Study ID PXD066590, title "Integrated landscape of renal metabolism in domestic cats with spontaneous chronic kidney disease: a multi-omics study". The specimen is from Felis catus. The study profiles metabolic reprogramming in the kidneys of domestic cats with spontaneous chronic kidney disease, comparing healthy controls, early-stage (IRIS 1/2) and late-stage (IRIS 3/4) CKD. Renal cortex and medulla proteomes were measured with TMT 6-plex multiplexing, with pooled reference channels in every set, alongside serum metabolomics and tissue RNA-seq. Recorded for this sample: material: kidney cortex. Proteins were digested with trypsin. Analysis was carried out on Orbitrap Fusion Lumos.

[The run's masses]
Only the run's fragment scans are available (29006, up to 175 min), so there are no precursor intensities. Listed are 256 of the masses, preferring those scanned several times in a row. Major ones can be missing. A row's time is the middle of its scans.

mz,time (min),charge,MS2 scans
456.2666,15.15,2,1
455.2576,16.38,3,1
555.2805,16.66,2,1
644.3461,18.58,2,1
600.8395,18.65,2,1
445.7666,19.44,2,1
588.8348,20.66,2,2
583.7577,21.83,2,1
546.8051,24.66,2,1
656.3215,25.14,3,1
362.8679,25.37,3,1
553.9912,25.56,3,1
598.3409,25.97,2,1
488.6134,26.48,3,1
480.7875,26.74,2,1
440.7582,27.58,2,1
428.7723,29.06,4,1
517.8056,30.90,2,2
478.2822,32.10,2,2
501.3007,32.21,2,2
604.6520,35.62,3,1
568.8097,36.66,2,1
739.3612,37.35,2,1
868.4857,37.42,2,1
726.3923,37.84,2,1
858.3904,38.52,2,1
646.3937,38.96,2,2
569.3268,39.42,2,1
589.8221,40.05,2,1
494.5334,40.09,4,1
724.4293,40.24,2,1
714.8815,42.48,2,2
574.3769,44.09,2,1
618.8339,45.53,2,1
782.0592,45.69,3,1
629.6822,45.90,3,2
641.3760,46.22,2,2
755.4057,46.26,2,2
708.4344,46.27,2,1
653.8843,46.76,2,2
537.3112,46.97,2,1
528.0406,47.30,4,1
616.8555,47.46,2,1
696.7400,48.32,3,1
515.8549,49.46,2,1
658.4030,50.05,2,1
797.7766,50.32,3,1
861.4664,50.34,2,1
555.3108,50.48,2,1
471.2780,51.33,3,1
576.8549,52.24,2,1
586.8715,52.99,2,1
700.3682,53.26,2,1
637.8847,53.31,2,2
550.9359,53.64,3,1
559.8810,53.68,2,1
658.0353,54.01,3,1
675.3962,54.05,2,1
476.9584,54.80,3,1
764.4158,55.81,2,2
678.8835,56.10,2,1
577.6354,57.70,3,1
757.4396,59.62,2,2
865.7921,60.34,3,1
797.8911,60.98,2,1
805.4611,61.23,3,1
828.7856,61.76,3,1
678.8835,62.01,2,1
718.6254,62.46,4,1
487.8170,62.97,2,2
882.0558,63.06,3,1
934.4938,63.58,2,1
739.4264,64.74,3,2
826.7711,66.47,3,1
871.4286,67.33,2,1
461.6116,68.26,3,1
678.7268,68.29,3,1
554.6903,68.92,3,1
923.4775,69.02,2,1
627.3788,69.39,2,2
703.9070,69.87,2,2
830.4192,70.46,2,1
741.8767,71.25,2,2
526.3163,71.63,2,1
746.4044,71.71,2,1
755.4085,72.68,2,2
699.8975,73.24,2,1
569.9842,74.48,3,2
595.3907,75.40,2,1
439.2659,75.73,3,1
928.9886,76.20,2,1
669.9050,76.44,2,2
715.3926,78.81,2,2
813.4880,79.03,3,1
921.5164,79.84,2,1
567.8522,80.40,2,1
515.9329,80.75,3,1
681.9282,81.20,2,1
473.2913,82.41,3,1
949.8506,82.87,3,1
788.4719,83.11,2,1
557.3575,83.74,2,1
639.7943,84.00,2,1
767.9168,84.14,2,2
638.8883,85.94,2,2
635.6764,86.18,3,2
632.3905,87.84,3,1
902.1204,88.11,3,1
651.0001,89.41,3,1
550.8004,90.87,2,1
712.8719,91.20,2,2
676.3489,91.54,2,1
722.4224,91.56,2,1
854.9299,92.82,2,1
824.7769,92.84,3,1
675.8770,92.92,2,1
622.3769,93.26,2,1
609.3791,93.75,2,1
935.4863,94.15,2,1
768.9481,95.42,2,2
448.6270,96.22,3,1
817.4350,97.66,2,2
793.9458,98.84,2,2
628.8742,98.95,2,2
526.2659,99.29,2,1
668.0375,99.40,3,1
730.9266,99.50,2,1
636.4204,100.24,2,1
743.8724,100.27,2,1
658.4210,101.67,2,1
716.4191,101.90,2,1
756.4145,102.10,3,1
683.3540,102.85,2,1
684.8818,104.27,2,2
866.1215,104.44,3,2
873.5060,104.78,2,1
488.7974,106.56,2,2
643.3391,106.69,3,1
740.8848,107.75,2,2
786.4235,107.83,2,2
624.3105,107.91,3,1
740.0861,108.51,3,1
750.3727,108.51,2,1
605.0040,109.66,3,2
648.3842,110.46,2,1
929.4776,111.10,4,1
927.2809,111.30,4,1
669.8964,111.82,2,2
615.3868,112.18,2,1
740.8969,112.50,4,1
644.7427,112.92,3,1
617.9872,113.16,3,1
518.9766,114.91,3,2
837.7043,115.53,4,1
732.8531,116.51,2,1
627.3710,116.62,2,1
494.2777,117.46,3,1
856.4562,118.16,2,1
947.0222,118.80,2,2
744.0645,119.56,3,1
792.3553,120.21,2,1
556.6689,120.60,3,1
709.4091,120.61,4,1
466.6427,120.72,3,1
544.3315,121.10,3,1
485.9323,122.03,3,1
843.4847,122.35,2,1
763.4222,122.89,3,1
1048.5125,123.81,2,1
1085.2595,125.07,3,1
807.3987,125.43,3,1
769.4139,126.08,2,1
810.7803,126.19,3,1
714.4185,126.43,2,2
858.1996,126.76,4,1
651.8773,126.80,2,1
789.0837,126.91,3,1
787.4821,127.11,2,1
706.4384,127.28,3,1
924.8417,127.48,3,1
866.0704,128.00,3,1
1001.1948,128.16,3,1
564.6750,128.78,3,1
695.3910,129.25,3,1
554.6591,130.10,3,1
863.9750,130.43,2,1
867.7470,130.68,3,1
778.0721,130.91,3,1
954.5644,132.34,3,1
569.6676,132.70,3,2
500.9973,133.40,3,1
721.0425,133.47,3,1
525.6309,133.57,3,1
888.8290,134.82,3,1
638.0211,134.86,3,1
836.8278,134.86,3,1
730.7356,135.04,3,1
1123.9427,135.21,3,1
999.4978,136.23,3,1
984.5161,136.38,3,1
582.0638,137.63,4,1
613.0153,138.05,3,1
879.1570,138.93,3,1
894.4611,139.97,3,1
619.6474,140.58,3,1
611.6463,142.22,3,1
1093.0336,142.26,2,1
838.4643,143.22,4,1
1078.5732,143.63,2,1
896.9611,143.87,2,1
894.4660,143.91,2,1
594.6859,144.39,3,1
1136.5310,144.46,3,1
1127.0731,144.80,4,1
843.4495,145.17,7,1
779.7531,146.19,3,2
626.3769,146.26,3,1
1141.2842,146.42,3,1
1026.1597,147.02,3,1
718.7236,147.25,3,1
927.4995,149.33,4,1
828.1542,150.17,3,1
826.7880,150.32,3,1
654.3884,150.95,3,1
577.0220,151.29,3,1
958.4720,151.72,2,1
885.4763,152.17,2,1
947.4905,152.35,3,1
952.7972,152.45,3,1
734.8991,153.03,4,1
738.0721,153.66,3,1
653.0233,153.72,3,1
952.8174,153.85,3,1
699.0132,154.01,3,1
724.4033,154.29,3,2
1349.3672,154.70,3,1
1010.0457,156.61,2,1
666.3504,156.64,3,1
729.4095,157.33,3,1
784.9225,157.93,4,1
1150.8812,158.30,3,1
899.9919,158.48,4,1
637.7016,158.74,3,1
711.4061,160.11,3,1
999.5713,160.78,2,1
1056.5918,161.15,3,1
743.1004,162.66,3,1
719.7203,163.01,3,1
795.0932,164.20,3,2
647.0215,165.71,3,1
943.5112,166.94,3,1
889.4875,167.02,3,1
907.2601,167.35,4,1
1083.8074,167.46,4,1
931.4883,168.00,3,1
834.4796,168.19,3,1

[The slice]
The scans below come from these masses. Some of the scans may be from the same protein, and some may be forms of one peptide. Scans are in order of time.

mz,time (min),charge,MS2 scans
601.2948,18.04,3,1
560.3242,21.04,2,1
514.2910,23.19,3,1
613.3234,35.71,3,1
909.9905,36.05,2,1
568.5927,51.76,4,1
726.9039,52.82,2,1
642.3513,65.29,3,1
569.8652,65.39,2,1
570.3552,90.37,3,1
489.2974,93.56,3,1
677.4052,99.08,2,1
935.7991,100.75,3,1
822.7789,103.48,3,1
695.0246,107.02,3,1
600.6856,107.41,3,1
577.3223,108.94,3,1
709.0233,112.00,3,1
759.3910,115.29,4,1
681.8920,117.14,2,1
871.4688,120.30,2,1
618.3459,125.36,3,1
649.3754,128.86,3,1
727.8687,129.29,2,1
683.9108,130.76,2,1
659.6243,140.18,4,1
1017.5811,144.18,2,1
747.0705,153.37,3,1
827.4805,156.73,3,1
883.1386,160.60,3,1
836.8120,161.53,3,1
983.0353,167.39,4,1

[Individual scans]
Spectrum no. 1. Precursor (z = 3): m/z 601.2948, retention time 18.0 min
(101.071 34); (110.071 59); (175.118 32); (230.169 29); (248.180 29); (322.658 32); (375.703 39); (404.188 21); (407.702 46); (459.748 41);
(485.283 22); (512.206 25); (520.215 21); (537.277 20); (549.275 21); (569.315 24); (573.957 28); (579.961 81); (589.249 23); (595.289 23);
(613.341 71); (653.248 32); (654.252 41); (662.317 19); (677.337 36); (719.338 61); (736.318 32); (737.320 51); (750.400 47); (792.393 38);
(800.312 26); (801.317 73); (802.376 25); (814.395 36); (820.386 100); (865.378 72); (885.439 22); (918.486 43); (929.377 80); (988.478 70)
Rank 1: [+229.1629]-EESSGTPAHQM[+15.9949]NLR, 0.99
Identified fragments:
101.071,imm. Q
110.071,imm. H
175.118,y1
230.169,tag ion
375.703,y6-64^2+
407.702,y6^2+
485.283,y4-64
549.275,y4
579.961,parent-64^3+
595.289,parent-18^3+
613.341,y5-64
662.317,b4
677.337,y5
719.338,b5
750.400,y6-64
792.393,a6
802.376,b6-18
814.395,y6
820.386,b6
885.439,y7
918.486,y8-64
988.478,b8

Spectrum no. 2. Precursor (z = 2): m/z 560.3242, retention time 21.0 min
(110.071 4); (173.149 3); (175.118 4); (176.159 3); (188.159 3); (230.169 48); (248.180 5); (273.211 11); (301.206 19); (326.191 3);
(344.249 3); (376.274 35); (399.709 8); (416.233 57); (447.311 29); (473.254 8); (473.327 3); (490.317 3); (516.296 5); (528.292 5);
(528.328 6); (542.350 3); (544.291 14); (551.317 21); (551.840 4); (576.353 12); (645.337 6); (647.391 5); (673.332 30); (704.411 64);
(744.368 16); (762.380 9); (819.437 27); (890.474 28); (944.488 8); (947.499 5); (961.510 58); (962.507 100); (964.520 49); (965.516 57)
Rank 1: [+229.1629]-ADGAEAK[+229.1629], 0.99
Identified fragments:
230.169,tag ion
273.211,a1
301.206,b1
376.274,y1
416.233,b2
447.311,y2
473.254,b3
516.296,a4
544.291,b4
551.317,parent-18^2+
576.353,y3
645.337,a5
647.391,y4
673.332,b5
704.411,y5
744.368,b6
819.437,y6

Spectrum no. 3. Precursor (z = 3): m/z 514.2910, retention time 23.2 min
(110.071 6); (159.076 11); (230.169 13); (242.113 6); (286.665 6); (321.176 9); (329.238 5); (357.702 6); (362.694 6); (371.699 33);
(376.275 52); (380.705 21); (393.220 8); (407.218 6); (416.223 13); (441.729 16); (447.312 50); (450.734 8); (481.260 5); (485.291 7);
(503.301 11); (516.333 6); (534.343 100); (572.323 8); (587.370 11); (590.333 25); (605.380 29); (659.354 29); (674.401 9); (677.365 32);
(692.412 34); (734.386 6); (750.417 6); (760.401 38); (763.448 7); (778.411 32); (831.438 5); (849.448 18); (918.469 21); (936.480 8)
Rank 1: [+229.1629]-VSSSSTASASAK[+229.1629], 0.99
Identified fragments:
159.076,int. AS
230.169,tag ion
329.238,b1
376.275,y1
447.312,y2
485.291,b3-18
503.301,b3
516.333,y3-18
534.343,y3
572.323,b4-18
587.370,y4-18
590.333,b4
605.380,y4
659.354,b5-18
674.401,y5-18
677.365,b5
692.412,y5
750.417,a6
760.401,b6-18
763.448,y6
778.411,b6
831.438,b7-18
849.448,b7
918.469,b8-18
936.480,b8

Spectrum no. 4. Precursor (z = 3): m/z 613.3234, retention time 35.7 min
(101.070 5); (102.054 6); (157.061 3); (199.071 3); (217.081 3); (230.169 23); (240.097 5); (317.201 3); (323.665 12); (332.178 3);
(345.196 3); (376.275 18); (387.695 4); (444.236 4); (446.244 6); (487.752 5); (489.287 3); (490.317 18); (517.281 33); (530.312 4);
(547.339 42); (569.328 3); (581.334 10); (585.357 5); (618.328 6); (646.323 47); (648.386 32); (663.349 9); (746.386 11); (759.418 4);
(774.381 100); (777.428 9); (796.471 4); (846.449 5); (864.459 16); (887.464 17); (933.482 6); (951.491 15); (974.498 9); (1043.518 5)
Rank 1: [+229.1629]-DTAEQISSETGNK[+229.1629], 0.99
Identified fragments:
101.070,imm. Q
102.054,imm. E
199.071,int. SE-18
217.081,int. SE
230.169,tag ion
317.201,a1
345.196,b1
376.275,y1
446.244,b2
489.287,a3
490.317,y2
517.281,b3
530.312,y3-17
547.339,y3
618.328,a4
646.323,b4
648.386,y4
746.386,a5
759.418,y5-18
774.381,b5
777.428,y5
846.449,y6-18
864.459,y6
887.464,b6
933.482,y7-18
951.491,y7
974.498,b7
1043.518,b8-18

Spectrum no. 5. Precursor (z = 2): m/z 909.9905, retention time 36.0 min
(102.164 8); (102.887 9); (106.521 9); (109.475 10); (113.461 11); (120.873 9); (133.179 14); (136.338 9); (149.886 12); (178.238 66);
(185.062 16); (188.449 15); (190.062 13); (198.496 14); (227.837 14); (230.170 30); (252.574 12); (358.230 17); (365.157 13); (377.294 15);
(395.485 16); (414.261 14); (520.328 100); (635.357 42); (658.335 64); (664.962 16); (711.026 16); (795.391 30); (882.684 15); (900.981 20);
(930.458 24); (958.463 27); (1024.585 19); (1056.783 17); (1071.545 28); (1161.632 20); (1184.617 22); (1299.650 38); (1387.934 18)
Rank 1: [+229.1629]-QQGDHYILN[+0.9840]GSK[+229.1629], 0.99
Identified fragments:
230.170,tag ion
358.230,b1
520.328,y3
635.357,y4
658.335,b4
795.391,b5
900.981,parent-18^2+
930.458,a6
958.463,b6
1024.585,y7
1071.545,b7
1161.632,y8
1184.617,b8
1299.650,b9

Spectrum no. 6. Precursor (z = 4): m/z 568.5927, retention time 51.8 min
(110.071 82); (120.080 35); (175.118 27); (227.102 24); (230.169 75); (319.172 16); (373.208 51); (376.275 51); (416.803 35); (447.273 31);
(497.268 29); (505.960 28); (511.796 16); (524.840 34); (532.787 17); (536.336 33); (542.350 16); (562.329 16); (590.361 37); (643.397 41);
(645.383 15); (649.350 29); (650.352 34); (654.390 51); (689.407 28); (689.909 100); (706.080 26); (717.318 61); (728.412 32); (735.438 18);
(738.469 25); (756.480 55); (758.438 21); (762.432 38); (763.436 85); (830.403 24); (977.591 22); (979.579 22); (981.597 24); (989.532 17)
Rank 1: [+229.1629]-QIATLHAQMTDVK[+229.1629]K[+229.1629], 0.99
Identified fragments:
110.071,imm. H
230.169,tag ion
376.275,y1
416.803,y3^2+
447.273,b6^2+
505.960,y9^3+
524.840,y5^2+
542.350,b3
590.361,y6^2+
643.397,b4
645.383,y7-18^2+
654.390,y7^2+
689.909,y8^2+
738.469,b5-18
756.480,b5
758.438,y9^2+

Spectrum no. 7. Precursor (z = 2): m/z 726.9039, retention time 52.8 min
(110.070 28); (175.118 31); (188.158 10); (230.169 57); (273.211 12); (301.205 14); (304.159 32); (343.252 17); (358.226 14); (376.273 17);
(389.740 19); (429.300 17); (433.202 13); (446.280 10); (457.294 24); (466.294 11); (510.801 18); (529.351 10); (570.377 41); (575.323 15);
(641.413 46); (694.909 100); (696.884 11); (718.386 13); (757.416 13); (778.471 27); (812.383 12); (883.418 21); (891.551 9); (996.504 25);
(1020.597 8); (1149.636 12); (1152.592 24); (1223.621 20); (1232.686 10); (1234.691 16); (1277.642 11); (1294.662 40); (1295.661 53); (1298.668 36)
Rank 1: [+229.1629]-AGVLAHLEEER, 0.99
Identified fragments:
110.070,imm. H
175.118,y1
230.169,tag ion
273.211,a1
301.205,b1
304.159,y2
358.226,b2
389.740,b6^2+
429.300,a3
433.202,y3
446.280,b7^2+
457.294,b3
510.801,b8^2+
570.377,b4
575.323,b9^2+
641.413,b5
718.386,parent-17^2+
778.471,b6
812.383,y6
883.418,y7
891.551,b7
996.504,y8
1020.597,b8
1149.636,b9
1152.592,y10

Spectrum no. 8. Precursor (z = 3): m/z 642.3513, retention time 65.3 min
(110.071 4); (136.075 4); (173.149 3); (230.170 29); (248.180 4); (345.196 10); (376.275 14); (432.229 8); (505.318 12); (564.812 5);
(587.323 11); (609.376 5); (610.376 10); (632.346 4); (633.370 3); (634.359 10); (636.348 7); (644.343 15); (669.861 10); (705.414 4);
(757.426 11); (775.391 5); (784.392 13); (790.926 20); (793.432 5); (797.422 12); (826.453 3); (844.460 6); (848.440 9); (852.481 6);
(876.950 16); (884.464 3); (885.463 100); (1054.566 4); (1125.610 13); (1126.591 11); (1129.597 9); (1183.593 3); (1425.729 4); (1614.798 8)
Rank 1: [+229.1629]-DLEGLSQRYEEK[+229.1629], 0.99
Identified fragments:
136.075,imm. Y
230.170,tag ion
345.196,b1
376.275,y1
505.318,y2
564.812,b8^2+
587.323,b3
632.346,y8-18^2+
634.359,y3
636.348,parent-18^3+
644.343,b4
669.861,y9^2+
757.426,b5
775.391,b11^2+
790.926,y11^2+
797.422,y4
826.453,b6-18
844.460,b6

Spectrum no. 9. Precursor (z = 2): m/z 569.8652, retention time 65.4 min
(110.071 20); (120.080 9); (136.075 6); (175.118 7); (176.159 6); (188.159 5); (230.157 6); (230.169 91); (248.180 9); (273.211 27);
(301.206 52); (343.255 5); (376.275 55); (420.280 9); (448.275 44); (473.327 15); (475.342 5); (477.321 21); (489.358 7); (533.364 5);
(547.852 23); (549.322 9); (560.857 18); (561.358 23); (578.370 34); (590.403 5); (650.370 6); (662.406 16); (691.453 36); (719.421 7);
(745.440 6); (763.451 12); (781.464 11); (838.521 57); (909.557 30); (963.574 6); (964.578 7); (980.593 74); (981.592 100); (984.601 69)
Rank 1: no confident match

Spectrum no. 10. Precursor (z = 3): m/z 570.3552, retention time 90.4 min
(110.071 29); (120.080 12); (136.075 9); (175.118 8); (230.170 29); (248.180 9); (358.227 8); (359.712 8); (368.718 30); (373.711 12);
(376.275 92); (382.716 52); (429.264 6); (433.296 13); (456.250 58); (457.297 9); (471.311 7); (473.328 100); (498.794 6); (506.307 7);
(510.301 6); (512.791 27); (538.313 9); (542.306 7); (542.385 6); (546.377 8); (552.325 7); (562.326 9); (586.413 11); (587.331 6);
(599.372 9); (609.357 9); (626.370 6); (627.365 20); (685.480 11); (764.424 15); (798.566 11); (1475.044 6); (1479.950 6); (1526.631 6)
Rank 1: [+229.1629]-QAPTHFLVIPK[+229.1629], 0.99
Identified fragments:
110.071,imm. H
120.080,imm. F
230.170,tag ion
358.227,b1
373.711,b5-18^2+
376.275,y1
382.716,b5^2+
429.264,b2
456.250,b6^2+
473.328,y2
512.791,b7^2+
562.326,b8^2+
586.413,y3
599.372,a4
609.357,b4-18
627.365,b4
685.480,y4
764.424,b5
798.566,y5

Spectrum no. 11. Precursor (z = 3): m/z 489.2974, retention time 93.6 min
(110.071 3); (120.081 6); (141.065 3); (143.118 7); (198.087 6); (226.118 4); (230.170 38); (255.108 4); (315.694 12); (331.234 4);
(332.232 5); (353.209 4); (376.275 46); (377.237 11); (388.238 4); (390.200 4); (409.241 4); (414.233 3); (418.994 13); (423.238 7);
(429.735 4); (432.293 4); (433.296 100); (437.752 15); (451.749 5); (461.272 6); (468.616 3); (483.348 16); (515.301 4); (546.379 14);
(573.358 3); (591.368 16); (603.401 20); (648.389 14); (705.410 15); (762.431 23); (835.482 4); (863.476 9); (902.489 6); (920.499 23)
Rank 1: [+229.1629]-FITGGGTGLGK[+229.1629], 0.99
Identified fragments:
120.081,imm. F
230.170,tag ion
376.275,y1
377.237,b1
433.296,y2
546.379,y3
573.358,b3-18
591.368,b3
603.401,y4
648.389,b4
705.410,b5
762.431,b6
835.482,a7
863.476,b7
902.489,b8-18
920.499,b8

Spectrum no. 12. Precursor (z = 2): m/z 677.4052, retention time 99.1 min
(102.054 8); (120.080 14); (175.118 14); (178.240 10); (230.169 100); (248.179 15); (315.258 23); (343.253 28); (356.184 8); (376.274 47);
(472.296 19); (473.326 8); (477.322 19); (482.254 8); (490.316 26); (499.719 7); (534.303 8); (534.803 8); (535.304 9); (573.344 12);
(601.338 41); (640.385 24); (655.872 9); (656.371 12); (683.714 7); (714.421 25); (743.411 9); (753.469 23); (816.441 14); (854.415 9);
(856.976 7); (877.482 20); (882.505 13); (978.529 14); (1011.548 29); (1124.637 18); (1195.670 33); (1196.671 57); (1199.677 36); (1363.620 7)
Rank 1: [+229.1629]-LEELYTK[+229.1629], 0.99
Identified fragments:
102.054,imm. E
230.169,tag ion
315.258,a1
343.253,b1
376.274,y1
472.296,b2
477.322,y2
573.344,a3
601.338,b3
640.385,y3
714.421,b4
753.469,y4
877.482,b5
882.505,y5
978.529,b6
1011.548,y6

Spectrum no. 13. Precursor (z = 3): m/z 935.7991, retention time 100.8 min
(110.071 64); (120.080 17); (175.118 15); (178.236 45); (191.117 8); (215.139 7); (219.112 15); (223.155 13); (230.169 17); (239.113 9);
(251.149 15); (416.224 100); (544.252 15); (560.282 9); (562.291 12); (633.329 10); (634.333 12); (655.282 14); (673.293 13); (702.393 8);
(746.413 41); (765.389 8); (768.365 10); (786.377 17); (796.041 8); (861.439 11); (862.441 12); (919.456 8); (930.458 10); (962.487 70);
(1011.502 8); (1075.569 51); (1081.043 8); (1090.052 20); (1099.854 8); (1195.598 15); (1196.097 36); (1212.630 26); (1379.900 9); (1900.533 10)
Rank 1: FASEHTIFASNTSSLHITDIANATTR, 0.90
Identified fragments:
110.071,imm. H
120.080,imm. F
175.118,y1
191.117,a2
215.139,int. TI
219.112,b2
223.155,int. LH-28
239.113,int. HT
251.149,int. LH
562.291,y5
633.329,y6
655.282,b6-18
673.293,b6
746.413,y7
768.365,b7-18
786.377,b7
861.439,y8
862.441,y8 13C
962.487,y9
1075.569,y10
1195.598,y11-17
1212.630,y11

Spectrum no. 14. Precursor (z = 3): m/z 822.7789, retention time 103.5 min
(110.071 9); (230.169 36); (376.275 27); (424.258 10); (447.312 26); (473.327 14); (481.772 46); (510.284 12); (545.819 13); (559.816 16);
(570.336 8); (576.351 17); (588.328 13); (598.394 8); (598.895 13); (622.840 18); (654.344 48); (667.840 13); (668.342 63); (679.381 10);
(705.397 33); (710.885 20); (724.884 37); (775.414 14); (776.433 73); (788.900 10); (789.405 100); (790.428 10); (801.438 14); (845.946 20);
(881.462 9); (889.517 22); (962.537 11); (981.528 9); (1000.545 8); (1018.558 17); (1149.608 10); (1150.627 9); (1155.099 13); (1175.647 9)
Rank 1: [+229.1629]-K[+229.1629]MEDGVGC[+57.0215]LEIAEEAK[+229.1629], 0.99
Identified fragments:
230.169,tag ion
376.275,y1
424.258,b3^2+
447.312,y2
481.772,b4^2+
510.284,b5^2+
559.816,b6^2+
576.351,y3
588.328,b7^2+
668.342,b8^2+
705.397,y4
724.884,b9^2+
776.433,y5
789.405,b10^2+
845.946,b11^2+
881.462,b12^2+
889.517,y6
962.537,b4
1000.545,y7-18
1018.558,y7
1175.647,b7

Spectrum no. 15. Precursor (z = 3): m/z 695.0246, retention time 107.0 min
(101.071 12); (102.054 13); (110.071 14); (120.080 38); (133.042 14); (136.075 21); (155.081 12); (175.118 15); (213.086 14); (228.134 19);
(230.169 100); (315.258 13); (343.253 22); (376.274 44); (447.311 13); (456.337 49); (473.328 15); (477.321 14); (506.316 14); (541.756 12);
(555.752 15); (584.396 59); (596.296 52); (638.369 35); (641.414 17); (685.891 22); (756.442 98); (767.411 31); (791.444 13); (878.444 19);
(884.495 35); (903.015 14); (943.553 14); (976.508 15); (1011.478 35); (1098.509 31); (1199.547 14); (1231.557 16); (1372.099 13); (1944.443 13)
Rank 1: [+229.1629]-ILQGDQTSDEEK[+229.1629]DF, 0.99
Identified fragments:
101.071,imm. Q
102.054,imm. E
120.080,imm. F
230.169,tag ion
315.258,a1
343.253,b1
456.337,b2
584.396,b3
638.369,y3
641.414,b4
756.442,b5
767.411,y4
878.444,y5-18
884.495,b6
1011.478,y6
1098.509,y7
1199.547,y8

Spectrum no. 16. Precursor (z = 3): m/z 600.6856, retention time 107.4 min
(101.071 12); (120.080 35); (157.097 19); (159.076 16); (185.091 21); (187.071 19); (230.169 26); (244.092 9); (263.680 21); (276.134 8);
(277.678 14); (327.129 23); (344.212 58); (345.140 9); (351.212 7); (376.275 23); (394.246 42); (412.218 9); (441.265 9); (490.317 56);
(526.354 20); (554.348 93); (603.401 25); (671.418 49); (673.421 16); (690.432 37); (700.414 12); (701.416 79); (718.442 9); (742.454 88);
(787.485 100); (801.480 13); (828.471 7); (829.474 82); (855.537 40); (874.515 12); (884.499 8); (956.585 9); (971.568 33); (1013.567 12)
Rank 1: [+229.1629]-NPLFQPSPSLNK[+229.1629], 0.99
Identified fragments:
101.071,imm. Q
120.080,imm. F
157.097,int. PS-28
185.091,int. PS
230.169,tag ion
276.134,int. FQ
344.212,b1
376.275,y1
394.246,y5^2+
412.218,int. PSLN
441.265,b2
490.317,y2
526.354,a3
554.348,b3
603.401,y3
673.421,a4
690.432,y4
701.416,b4
787.485,y5
801.480,a5
829.474,b5
874.515,y6
971.568,y7
1013.567,b7

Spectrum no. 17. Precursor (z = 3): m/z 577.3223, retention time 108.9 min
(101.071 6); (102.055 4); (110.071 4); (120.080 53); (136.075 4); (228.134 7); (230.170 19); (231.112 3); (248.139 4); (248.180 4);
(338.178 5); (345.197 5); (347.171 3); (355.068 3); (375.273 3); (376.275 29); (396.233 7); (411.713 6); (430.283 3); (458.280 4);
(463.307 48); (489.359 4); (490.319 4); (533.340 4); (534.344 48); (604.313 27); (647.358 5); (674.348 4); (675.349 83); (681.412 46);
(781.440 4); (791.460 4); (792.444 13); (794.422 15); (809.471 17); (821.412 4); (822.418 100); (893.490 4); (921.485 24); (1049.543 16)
Rank 1: [+229.1629]-STGEAFVQFASK[+229.1629], 0.99
Identified fragments:
101.071,imm. Q
102.055,imm. E
120.080,imm. F
228.134,int. VQ
230.170,tag ion
347.171,int. QFA
376.275,y1
396.233,y5-18^2+
463.307,y2
534.344,y3
604.313,b4
647.358,a5
675.349,b5
681.412,y4
791.460,y5-18
792.444,y5-17
794.422,a6
809.471,y5
822.418,b6
893.490,a7
921.485,b7
1049.543,b8

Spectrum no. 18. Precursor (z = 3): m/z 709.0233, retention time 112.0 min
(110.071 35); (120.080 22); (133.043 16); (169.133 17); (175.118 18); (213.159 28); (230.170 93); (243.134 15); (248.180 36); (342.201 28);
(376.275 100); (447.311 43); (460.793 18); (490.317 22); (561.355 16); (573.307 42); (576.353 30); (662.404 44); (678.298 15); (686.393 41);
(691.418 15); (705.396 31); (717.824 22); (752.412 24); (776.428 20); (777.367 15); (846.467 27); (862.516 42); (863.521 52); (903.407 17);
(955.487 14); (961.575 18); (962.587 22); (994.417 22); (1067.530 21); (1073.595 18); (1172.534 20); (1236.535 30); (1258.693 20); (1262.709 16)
Relative to scan 14, this peptide measures about 341.27 Da lighter. Shared peaks include that scan's y1, y2, y3, y4 and y5.
Rank 1: [+229.1629]-M[+15.9949]EDGVGC[+57.0215]LEIAEEAK[+229.1629], 0.99
Identified fragments:
133.043,imm. C(cam)
230.170,tag ion
376.275,y1
447.311,y2
576.353,y3
678.298,b4
705.396,y4
776.428,y5
777.367,b5
994.417,b7
1172.534,b9-64
1236.535,b9

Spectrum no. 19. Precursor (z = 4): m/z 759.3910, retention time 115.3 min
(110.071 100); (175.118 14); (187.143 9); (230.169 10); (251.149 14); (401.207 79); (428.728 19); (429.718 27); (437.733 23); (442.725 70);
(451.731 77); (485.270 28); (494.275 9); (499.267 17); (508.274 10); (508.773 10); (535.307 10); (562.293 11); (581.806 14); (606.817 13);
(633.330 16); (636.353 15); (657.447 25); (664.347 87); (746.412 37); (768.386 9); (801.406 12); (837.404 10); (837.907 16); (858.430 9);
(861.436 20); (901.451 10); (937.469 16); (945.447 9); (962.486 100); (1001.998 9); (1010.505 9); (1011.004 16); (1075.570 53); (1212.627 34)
Compared with scan 13, the neutral mass is about 229.16 Da heavier. Shared peaks include that scan's y1, y5, y6, y7, y8, y9, y10 and y11.
Rank 1: [+229.1629]-FASEHTIFASNTSSLHITDIANATTR, 0.99
Identified fragments:
110.071,imm. H
175.118,y1
230.169,tag ion
251.149,int. LH
401.207,b5^2+
442.725,b6-18^2+
451.731,b6^2+
499.267,b7-18^2+
508.274,b7^2+
508.773,b7^2+ 13C
535.307,b3
562.293,y5
581.806,b8^2+
606.817,y11^2+
633.330,y6
636.353,a4
664.347,b4
746.412,y7
768.386,b12^2+
801.406,b5
861.436,y8
901.451,y17^2+
962.486,y9
1001.998,y19-17^2+
1010.505,y19^2+
1011.004,y19^2+ 13C
1075.570,y10
1212.627,y11

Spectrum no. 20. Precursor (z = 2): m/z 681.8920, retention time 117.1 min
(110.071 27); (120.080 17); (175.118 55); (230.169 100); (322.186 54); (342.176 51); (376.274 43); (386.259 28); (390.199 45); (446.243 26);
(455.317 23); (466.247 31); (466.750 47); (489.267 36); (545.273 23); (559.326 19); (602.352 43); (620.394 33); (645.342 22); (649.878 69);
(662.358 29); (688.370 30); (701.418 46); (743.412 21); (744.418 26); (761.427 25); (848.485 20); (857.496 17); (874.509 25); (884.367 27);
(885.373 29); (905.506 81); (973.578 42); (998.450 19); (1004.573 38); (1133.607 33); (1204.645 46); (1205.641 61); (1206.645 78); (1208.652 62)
Rank 1: [+229.1629]-C[+57.0215]VLVFGVPSR, 0.99
Identified fragments:
120.080,imm. F
175.118,y1
230.169,tag ion
342.176,y3-17
390.199,b1
489.267,b2
602.352,b3
662.358,y6
701.418,b4
743.412,y7-18
761.427,y7
848.485,b5
874.509,y8
905.506,b6
973.578,y9
1004.573,b7

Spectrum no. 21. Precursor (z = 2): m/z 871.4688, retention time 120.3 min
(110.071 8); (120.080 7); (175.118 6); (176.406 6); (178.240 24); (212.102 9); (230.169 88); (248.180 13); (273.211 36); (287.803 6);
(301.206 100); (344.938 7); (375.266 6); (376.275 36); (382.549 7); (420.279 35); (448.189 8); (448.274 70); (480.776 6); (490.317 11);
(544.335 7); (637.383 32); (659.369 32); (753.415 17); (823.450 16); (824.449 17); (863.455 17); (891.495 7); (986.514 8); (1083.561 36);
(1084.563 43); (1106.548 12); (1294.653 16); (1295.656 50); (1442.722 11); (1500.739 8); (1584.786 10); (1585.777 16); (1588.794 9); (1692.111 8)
Rank 1: [+229.1629]-AFPNPYADFNK[+229.1629], 0.99
Identified fragments:
120.080,imm. F
212.102,int. PN
230.169,tag ion
273.211,a1
301.206,b1
376.275,y1
420.279,a2
448.274,b2
490.317,y2
637.383,y3
659.369,b4
823.450,y5
986.514,y6
1083.561,y7
1084.563,y7 13C
1294.653,y9

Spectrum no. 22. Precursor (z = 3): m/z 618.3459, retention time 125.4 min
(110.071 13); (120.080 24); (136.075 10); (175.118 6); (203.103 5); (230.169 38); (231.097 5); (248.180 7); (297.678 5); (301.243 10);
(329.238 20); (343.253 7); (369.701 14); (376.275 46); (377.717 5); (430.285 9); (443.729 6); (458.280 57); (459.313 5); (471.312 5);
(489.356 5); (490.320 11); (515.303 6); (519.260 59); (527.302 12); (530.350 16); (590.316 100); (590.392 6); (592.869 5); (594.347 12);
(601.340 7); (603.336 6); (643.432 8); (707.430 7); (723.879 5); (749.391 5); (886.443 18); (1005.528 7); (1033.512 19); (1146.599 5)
Rank 1: [+229.1629]-IGDEGQGFIIAM[+15.9949]K[+229.1629], 0.98
Identified fragments:
120.080,imm. F
230.169,tag ion
297.678,y3^2+
343.253,b1
376.275,y1
459.313,y2-64
515.303,b3
530.350,y3-64
594.347,y3
643.432,y4-64
707.430,y4
886.443,b7
1033.512,b8
1146.599,b9

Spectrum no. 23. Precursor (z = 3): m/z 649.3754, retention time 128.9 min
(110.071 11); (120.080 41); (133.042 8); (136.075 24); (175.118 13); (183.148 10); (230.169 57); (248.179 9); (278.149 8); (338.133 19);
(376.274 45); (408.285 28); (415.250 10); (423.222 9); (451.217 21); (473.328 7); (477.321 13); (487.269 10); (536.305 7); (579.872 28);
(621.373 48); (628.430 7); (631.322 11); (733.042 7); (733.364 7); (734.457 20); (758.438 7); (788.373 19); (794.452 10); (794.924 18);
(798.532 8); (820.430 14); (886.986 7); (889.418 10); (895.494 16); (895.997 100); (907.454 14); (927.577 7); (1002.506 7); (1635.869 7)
Rank 1: [+229.1629]-EQWDTIEGLIRK[+229.1629], 0.99
Identified fragments:
230.169,tag ion
376.274,y1
408.285,y5^2+
487.269,b2
579.872,y8^2+
628.430,y3-17
788.373,b4
794.452,y11^2+
798.532,y5-17
889.418,b5
927.577,y6-17
1002.506,b6

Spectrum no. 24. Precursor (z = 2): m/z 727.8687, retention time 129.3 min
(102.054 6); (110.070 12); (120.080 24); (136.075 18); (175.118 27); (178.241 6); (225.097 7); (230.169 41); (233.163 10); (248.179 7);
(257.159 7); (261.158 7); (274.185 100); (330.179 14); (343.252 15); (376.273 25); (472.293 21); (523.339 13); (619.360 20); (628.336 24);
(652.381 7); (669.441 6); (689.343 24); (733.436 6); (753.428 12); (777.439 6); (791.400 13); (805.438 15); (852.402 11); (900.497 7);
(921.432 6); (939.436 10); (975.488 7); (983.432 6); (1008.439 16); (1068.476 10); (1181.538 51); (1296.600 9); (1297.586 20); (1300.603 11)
Rank 1: [+229.1629]-LEFWC[+57.0215]TDVR, 0.99
Identified fragments:
102.054,imm. E
120.080,imm. F
175.118,y1
230.169,tag ion
257.159,y2-17
274.185,y2
343.252,b1
472.293,b2
619.360,b3
777.439,a4
805.438,b4
983.432,y7
1181.538,b7

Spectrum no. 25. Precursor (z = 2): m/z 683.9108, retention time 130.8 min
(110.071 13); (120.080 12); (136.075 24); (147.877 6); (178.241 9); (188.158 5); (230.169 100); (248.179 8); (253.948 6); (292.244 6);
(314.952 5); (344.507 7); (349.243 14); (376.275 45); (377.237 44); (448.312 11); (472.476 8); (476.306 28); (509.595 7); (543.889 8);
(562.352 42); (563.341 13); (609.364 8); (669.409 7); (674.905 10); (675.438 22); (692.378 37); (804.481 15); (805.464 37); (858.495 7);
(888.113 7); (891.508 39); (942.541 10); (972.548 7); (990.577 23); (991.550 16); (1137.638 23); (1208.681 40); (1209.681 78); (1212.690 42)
Rank 1: [+229.1629]-FVSELWK[+229.1629], 0.99
Identified fragments:
120.080,imm. F
230.169,tag ion
349.243,a1
376.275,y1
377.237,b1
448.312,a2
476.306,b2
562.352,y2
563.341,b3
674.905,parent-18^2+
675.438,y3
692.378,b4
804.481,y4
805.464,b5
891.508,y5
990.577,y6
991.550,b6

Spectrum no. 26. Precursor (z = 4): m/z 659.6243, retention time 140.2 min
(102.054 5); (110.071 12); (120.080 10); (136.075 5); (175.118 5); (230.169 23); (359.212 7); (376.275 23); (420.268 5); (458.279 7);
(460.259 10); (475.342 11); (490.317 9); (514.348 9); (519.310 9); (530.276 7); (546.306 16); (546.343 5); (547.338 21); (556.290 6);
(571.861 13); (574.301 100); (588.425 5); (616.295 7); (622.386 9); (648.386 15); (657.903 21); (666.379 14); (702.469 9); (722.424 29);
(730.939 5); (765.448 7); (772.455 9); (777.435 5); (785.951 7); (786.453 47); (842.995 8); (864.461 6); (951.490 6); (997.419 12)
Against scan 4, this peptide measures about 797.52 Da heavier. Shared peaks include scan 4's y1, y2, y3, y4, y5, y6 and y7.
Rank 1: [+229.1629]-IDVLK[+229.1629]DTAEQISSETGNK[+229.1629], 0.99
Identified fragments:
102.054,imm. E
230.169,tag ion
376.275,y1
458.279,b2
490.317,y2
514.348,b5^2+
547.338,y3
571.861,b6^2+
622.386,b7^2+
648.386,y4
657.903,b8^2+
722.424,b9^2+
777.435,y5
786.453,b10^2+
842.995,b11^2+
864.461,y6
951.490,y7

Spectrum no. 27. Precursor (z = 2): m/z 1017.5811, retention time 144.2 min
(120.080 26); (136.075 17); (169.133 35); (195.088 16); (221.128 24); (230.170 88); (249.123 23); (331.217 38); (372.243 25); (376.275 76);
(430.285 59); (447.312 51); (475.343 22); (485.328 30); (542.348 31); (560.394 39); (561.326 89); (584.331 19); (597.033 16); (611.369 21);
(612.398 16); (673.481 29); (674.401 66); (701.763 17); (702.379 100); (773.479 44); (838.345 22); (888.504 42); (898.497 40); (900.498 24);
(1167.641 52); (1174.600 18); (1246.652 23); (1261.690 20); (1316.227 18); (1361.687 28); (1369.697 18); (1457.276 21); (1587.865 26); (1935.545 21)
Rank 1: [+229.1629]-TVMLVDQTEDILAK[+229.1629], 0.99
Identified fragments:
230.170,tag ion
331.217,b1
376.275,y1
430.285,b2
447.312,y2
560.394,y3
561.326,b3
673.481,y4
674.401,b4
773.479,b5
888.504,b6
1246.652,b9
1261.690,y9
1361.687,b10
1587.865,b12

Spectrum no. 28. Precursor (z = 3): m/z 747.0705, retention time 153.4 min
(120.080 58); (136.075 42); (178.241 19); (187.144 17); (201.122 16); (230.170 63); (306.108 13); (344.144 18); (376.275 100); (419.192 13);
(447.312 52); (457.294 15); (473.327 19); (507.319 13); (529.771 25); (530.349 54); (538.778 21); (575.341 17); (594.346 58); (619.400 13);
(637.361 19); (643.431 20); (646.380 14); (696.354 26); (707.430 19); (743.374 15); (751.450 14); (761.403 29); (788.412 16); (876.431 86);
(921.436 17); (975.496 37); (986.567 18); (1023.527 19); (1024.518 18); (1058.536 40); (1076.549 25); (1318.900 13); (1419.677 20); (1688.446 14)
Rank 1: [+229.1629]-MTLADDVTLDDLIM[+15.9949]AK[+229.1629], 0.99
Identified fragments:
201.122,int. VT
230.170,tag ion
344.144,int. LDD
376.275,y1
447.312,y2
530.349,y3-64
575.341,b3
594.346,y3
643.431,y4-64
646.380,b4
707.430,y4
761.403,b5
788.412,y12-18^2+
876.431,b6
975.496,b7
986.567,y7-64
1058.536,b8-18
1076.549,b8
1419.677,b11

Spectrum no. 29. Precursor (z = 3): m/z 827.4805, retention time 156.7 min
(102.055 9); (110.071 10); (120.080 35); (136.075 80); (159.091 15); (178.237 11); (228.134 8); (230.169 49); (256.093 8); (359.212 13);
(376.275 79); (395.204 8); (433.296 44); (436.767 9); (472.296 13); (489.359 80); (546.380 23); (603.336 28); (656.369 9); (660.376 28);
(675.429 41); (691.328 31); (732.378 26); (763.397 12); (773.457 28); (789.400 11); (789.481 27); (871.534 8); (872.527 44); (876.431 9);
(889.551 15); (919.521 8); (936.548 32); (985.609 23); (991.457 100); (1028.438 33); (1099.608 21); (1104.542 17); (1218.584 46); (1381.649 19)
Rank 1: [+229.1629]-TITDIVLN[+0.9840]GTAYVTLEIGK[+229.1629], 0.90
Identified fragments:
102.055,imm. E
136.075,imm. Y
230.169,tag ion
376.275,y1
433.296,y2
436.767,y6-17^2+
546.380,y3
660.376,b4
675.429,y4
773.457,b5
872.527,b6
889.551,y6
985.609,b7

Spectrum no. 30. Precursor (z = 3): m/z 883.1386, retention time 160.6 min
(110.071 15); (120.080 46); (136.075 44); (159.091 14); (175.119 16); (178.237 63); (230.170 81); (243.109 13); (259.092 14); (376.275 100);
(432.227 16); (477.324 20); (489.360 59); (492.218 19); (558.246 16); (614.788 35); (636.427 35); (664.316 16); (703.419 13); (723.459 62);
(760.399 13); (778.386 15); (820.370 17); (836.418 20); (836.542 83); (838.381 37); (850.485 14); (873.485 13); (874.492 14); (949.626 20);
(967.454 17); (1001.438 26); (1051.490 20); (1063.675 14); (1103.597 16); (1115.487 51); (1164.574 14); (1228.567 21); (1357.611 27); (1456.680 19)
Rank 1: [+229.1629]-TM[+15.9949]ADSSYNLEVQNILSFLK[+229.1629], 0.99
Identified fragments:
120.080,imm. F
136.075,imm. Y
230.170,tag ion
243.109,int. QN
376.275,y1
489.360,y2
636.427,y3
664.316,b4
723.459,y4
820.370,b6-18
836.542,y5
838.381,b6
949.626,y6
1001.438,b7
1051.490,b8-64
1063.675,y7
1115.487,b8
1164.574,b9-64
1228.567,b9
1357.611,b10
1456.680,b11

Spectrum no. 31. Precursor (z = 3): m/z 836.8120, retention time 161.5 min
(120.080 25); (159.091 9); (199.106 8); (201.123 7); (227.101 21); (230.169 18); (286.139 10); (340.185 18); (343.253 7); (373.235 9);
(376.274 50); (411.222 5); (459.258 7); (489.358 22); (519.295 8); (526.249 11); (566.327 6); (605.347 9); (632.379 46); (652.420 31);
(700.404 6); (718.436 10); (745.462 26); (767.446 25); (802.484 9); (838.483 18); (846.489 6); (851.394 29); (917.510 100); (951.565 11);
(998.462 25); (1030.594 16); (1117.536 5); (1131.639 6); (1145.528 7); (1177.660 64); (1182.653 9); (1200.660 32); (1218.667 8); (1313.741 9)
Rank 1: [+229.1629]-TSTILGDITSIPELADYIK[+229.1629], 0.99
Identified fragments:
199.106,int. PE-28
201.123,int. SI
227.101,int. PE
230.169,tag ion
286.139,int. LGD
340.185,int. IPE
376.274,y1
411.222,int. PELA
489.358,y2
519.295,b3
526.249,int. PELAD
632.379,b4
652.420,y3
745.462,b5
767.446,y4
802.484,b6
838.483,y5
917.510,b7
951.565,y6
1030.594,b8
1131.639,b9
1177.660,y8
1200.660,b10-18
1218.667,b10
1313.741,b11-18

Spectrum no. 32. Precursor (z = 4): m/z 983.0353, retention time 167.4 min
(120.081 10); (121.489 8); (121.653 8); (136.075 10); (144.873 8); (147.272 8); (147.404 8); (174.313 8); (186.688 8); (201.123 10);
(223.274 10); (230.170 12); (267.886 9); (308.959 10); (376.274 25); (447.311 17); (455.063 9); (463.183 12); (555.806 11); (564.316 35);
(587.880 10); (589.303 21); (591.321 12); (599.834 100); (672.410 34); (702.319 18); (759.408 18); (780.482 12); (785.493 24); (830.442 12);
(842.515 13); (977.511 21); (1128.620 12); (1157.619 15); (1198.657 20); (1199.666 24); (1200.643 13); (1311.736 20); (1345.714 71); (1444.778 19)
Rank 1: [+229.1629]-SLLELGGNNAIIAFEDADLSLVVPSALFAAVGTAGQR, 0.90
Identified fragments:
120.081,imm. F
230.170,tag ion
463.183,int. AFED
589.303,y6
672.410,b4
759.408,y8
785.493,b5
830.442,y9
842.515,b6
977.511,y10
1198.657,b10
1199.666,b10 13C
1311.736,b11
1345.714,y14
1444.778,y15

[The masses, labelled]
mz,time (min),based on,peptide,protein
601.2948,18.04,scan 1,[+229.1629]-EESSGTPAHQM[+15.9949]NLR,FERMT2
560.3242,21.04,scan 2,[+229.1629]-ADGAEAK[+229.1629],MYH9
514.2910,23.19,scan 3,[+229.1629]-VSSSSTASASAK[+229.1629],HADH
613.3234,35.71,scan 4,[+229.1629]-DTAEQISSETGNK[+229.1629],NADK
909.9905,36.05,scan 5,[+229.1629]-QQGDHYILN[+0.9840]GSK[+229.1629],ACAD8
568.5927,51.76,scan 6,[+229.1629]-QIATLHAQMTDVK[+229.1629]K[+229.1629],MYH9
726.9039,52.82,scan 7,[+229.1629]-AGVLAHLEEER,MYH9
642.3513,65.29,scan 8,[+229.1629]-DLEGLSQRYEEK[+229.1629],MYH9
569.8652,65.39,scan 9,unknown,-
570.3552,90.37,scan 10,[+229.1629]-QAPTHFLVIPK[+229.1629],HINT1
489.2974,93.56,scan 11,[+229.1629]-FITGGGTGLGK[+229.1629],NADK
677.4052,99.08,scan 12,[+229.1629]-LEELYTK[+229.1629],PSMD13
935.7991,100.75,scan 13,FASEHTIFASNTSSLHITDIANATTR,HADH
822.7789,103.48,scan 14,[+229.1629]-K[+229.1629]MEDGVGC[+57.0215]LEIAEEAK[+229.1629],MYH9
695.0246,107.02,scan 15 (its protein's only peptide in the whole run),[+229.1629]-ILQGDQTSDEEK[+229.1629]DF,SLIRP (rests on one peptide)
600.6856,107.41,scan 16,[+229.1629]-NPLFQPSPSLNK[+229.1629],HADH
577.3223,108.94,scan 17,[+229.1629]-STGEAFVQFASK[+229.1629],HNRNPH3
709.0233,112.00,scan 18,[+229.1629]-M[+15.9949]EDGVGC[+57.0215]LEIAEEAK[+229.1629],MYH9
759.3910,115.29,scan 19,[+229.1629]-FASEHTIFASNTSSLHITDIANATTR,HADH
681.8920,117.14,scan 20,[+229.1629]-C[+57.0215]VLVFGVPSR,ALAD
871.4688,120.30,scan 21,[+229.1629]-AFPNPYADFNK[+229.1629],LANCL1
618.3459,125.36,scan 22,[+229.1629]-IGDEGQGFIIAM[+15.9949]K[+229.1629],ACAD8
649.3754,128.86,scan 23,[+229.1629]-EQWDTIEGLIRK[+229.1629],NADK
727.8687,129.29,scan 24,[+229.1629]-LEFWC[+57.0215]TDVR,PSMD13
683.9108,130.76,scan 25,[+229.1629]-FVSELWK[+229.1629],MYH9
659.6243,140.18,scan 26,[+229.1629]-IDVLK[+229.1629]DTAEQISSETGNK[+229.1629],NADK
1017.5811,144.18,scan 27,[+229.1629]-TVMLVDQTEDILAK[+229.1629],HADH
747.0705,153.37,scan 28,[+229.1629]-MTLADDVTLDDLIM[+15.9949]AK[+229.1629],PSMC1
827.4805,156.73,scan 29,[+229.1629]-TITDIVLN[+0.9840]GTAYVTLEIGK[+229.1629],NADK
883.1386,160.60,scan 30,[+229.1629]-TM[+15.9949]ADSSYNLEVQNILSFLK[+229.1629],FERMT2
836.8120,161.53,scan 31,[+229.1629]-TSTILGDITSIPELADYIK[+229.1629],FERMT2
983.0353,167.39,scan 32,[+229.1629]-SLLELGGNNAIIAFEDADLSLVVPSALFAAVGTAGQR,ALDH7A1

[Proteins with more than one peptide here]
- Scans 1, 30 and 31: 3 peptides of PH domain-containing protein (FERMT2, A0ABI7WSM4). These scans cover residues 362-380, 411-424 and 479-497 of its 633 residues.
- Scans 2, 6, 7, 8, 14, 18 and 25: 7 peptides of Myosin-9 (MYH9, A0ABI7YXZ1). These scans cover residues 607-613, 786-796, 1379-1408, 1414-1425 and 1972-1978 of its 1981 residues.
- Scans 3, 13, 16, 19 and 27: 4 peptides of 3-hydroxyacyl-CoA dehydrogenase (HADH, A0ABI7YC58). These scans cover residues 12-23, 52-65, 137-162 and 284-295 of its 314 residues.
- Scans 4, 11, 23, 26 and 29: 5 peptides of 2,4-dienoyl-CoA reductase 1 (NADK, A0ABI7YMC4). These scans cover residues 260-270, 290-307, 360-378 and 517-528 of its 532 residues.
- Scans 5 and 22: 2 peptides of Acyl-CoA dehydrogenase family member 8 (ACAD8, A0ABI7XAX1). These scans cover residues 178-189 and 259-271 of its 415 residues.
- Scans 12 and 24: 2 peptides of 26S proteasome non-ATPase regulatory subunit 13 (PSMD13, A0ABI7W4U7). These scans cover residues 25-31 and 353-361 of its 376 residues.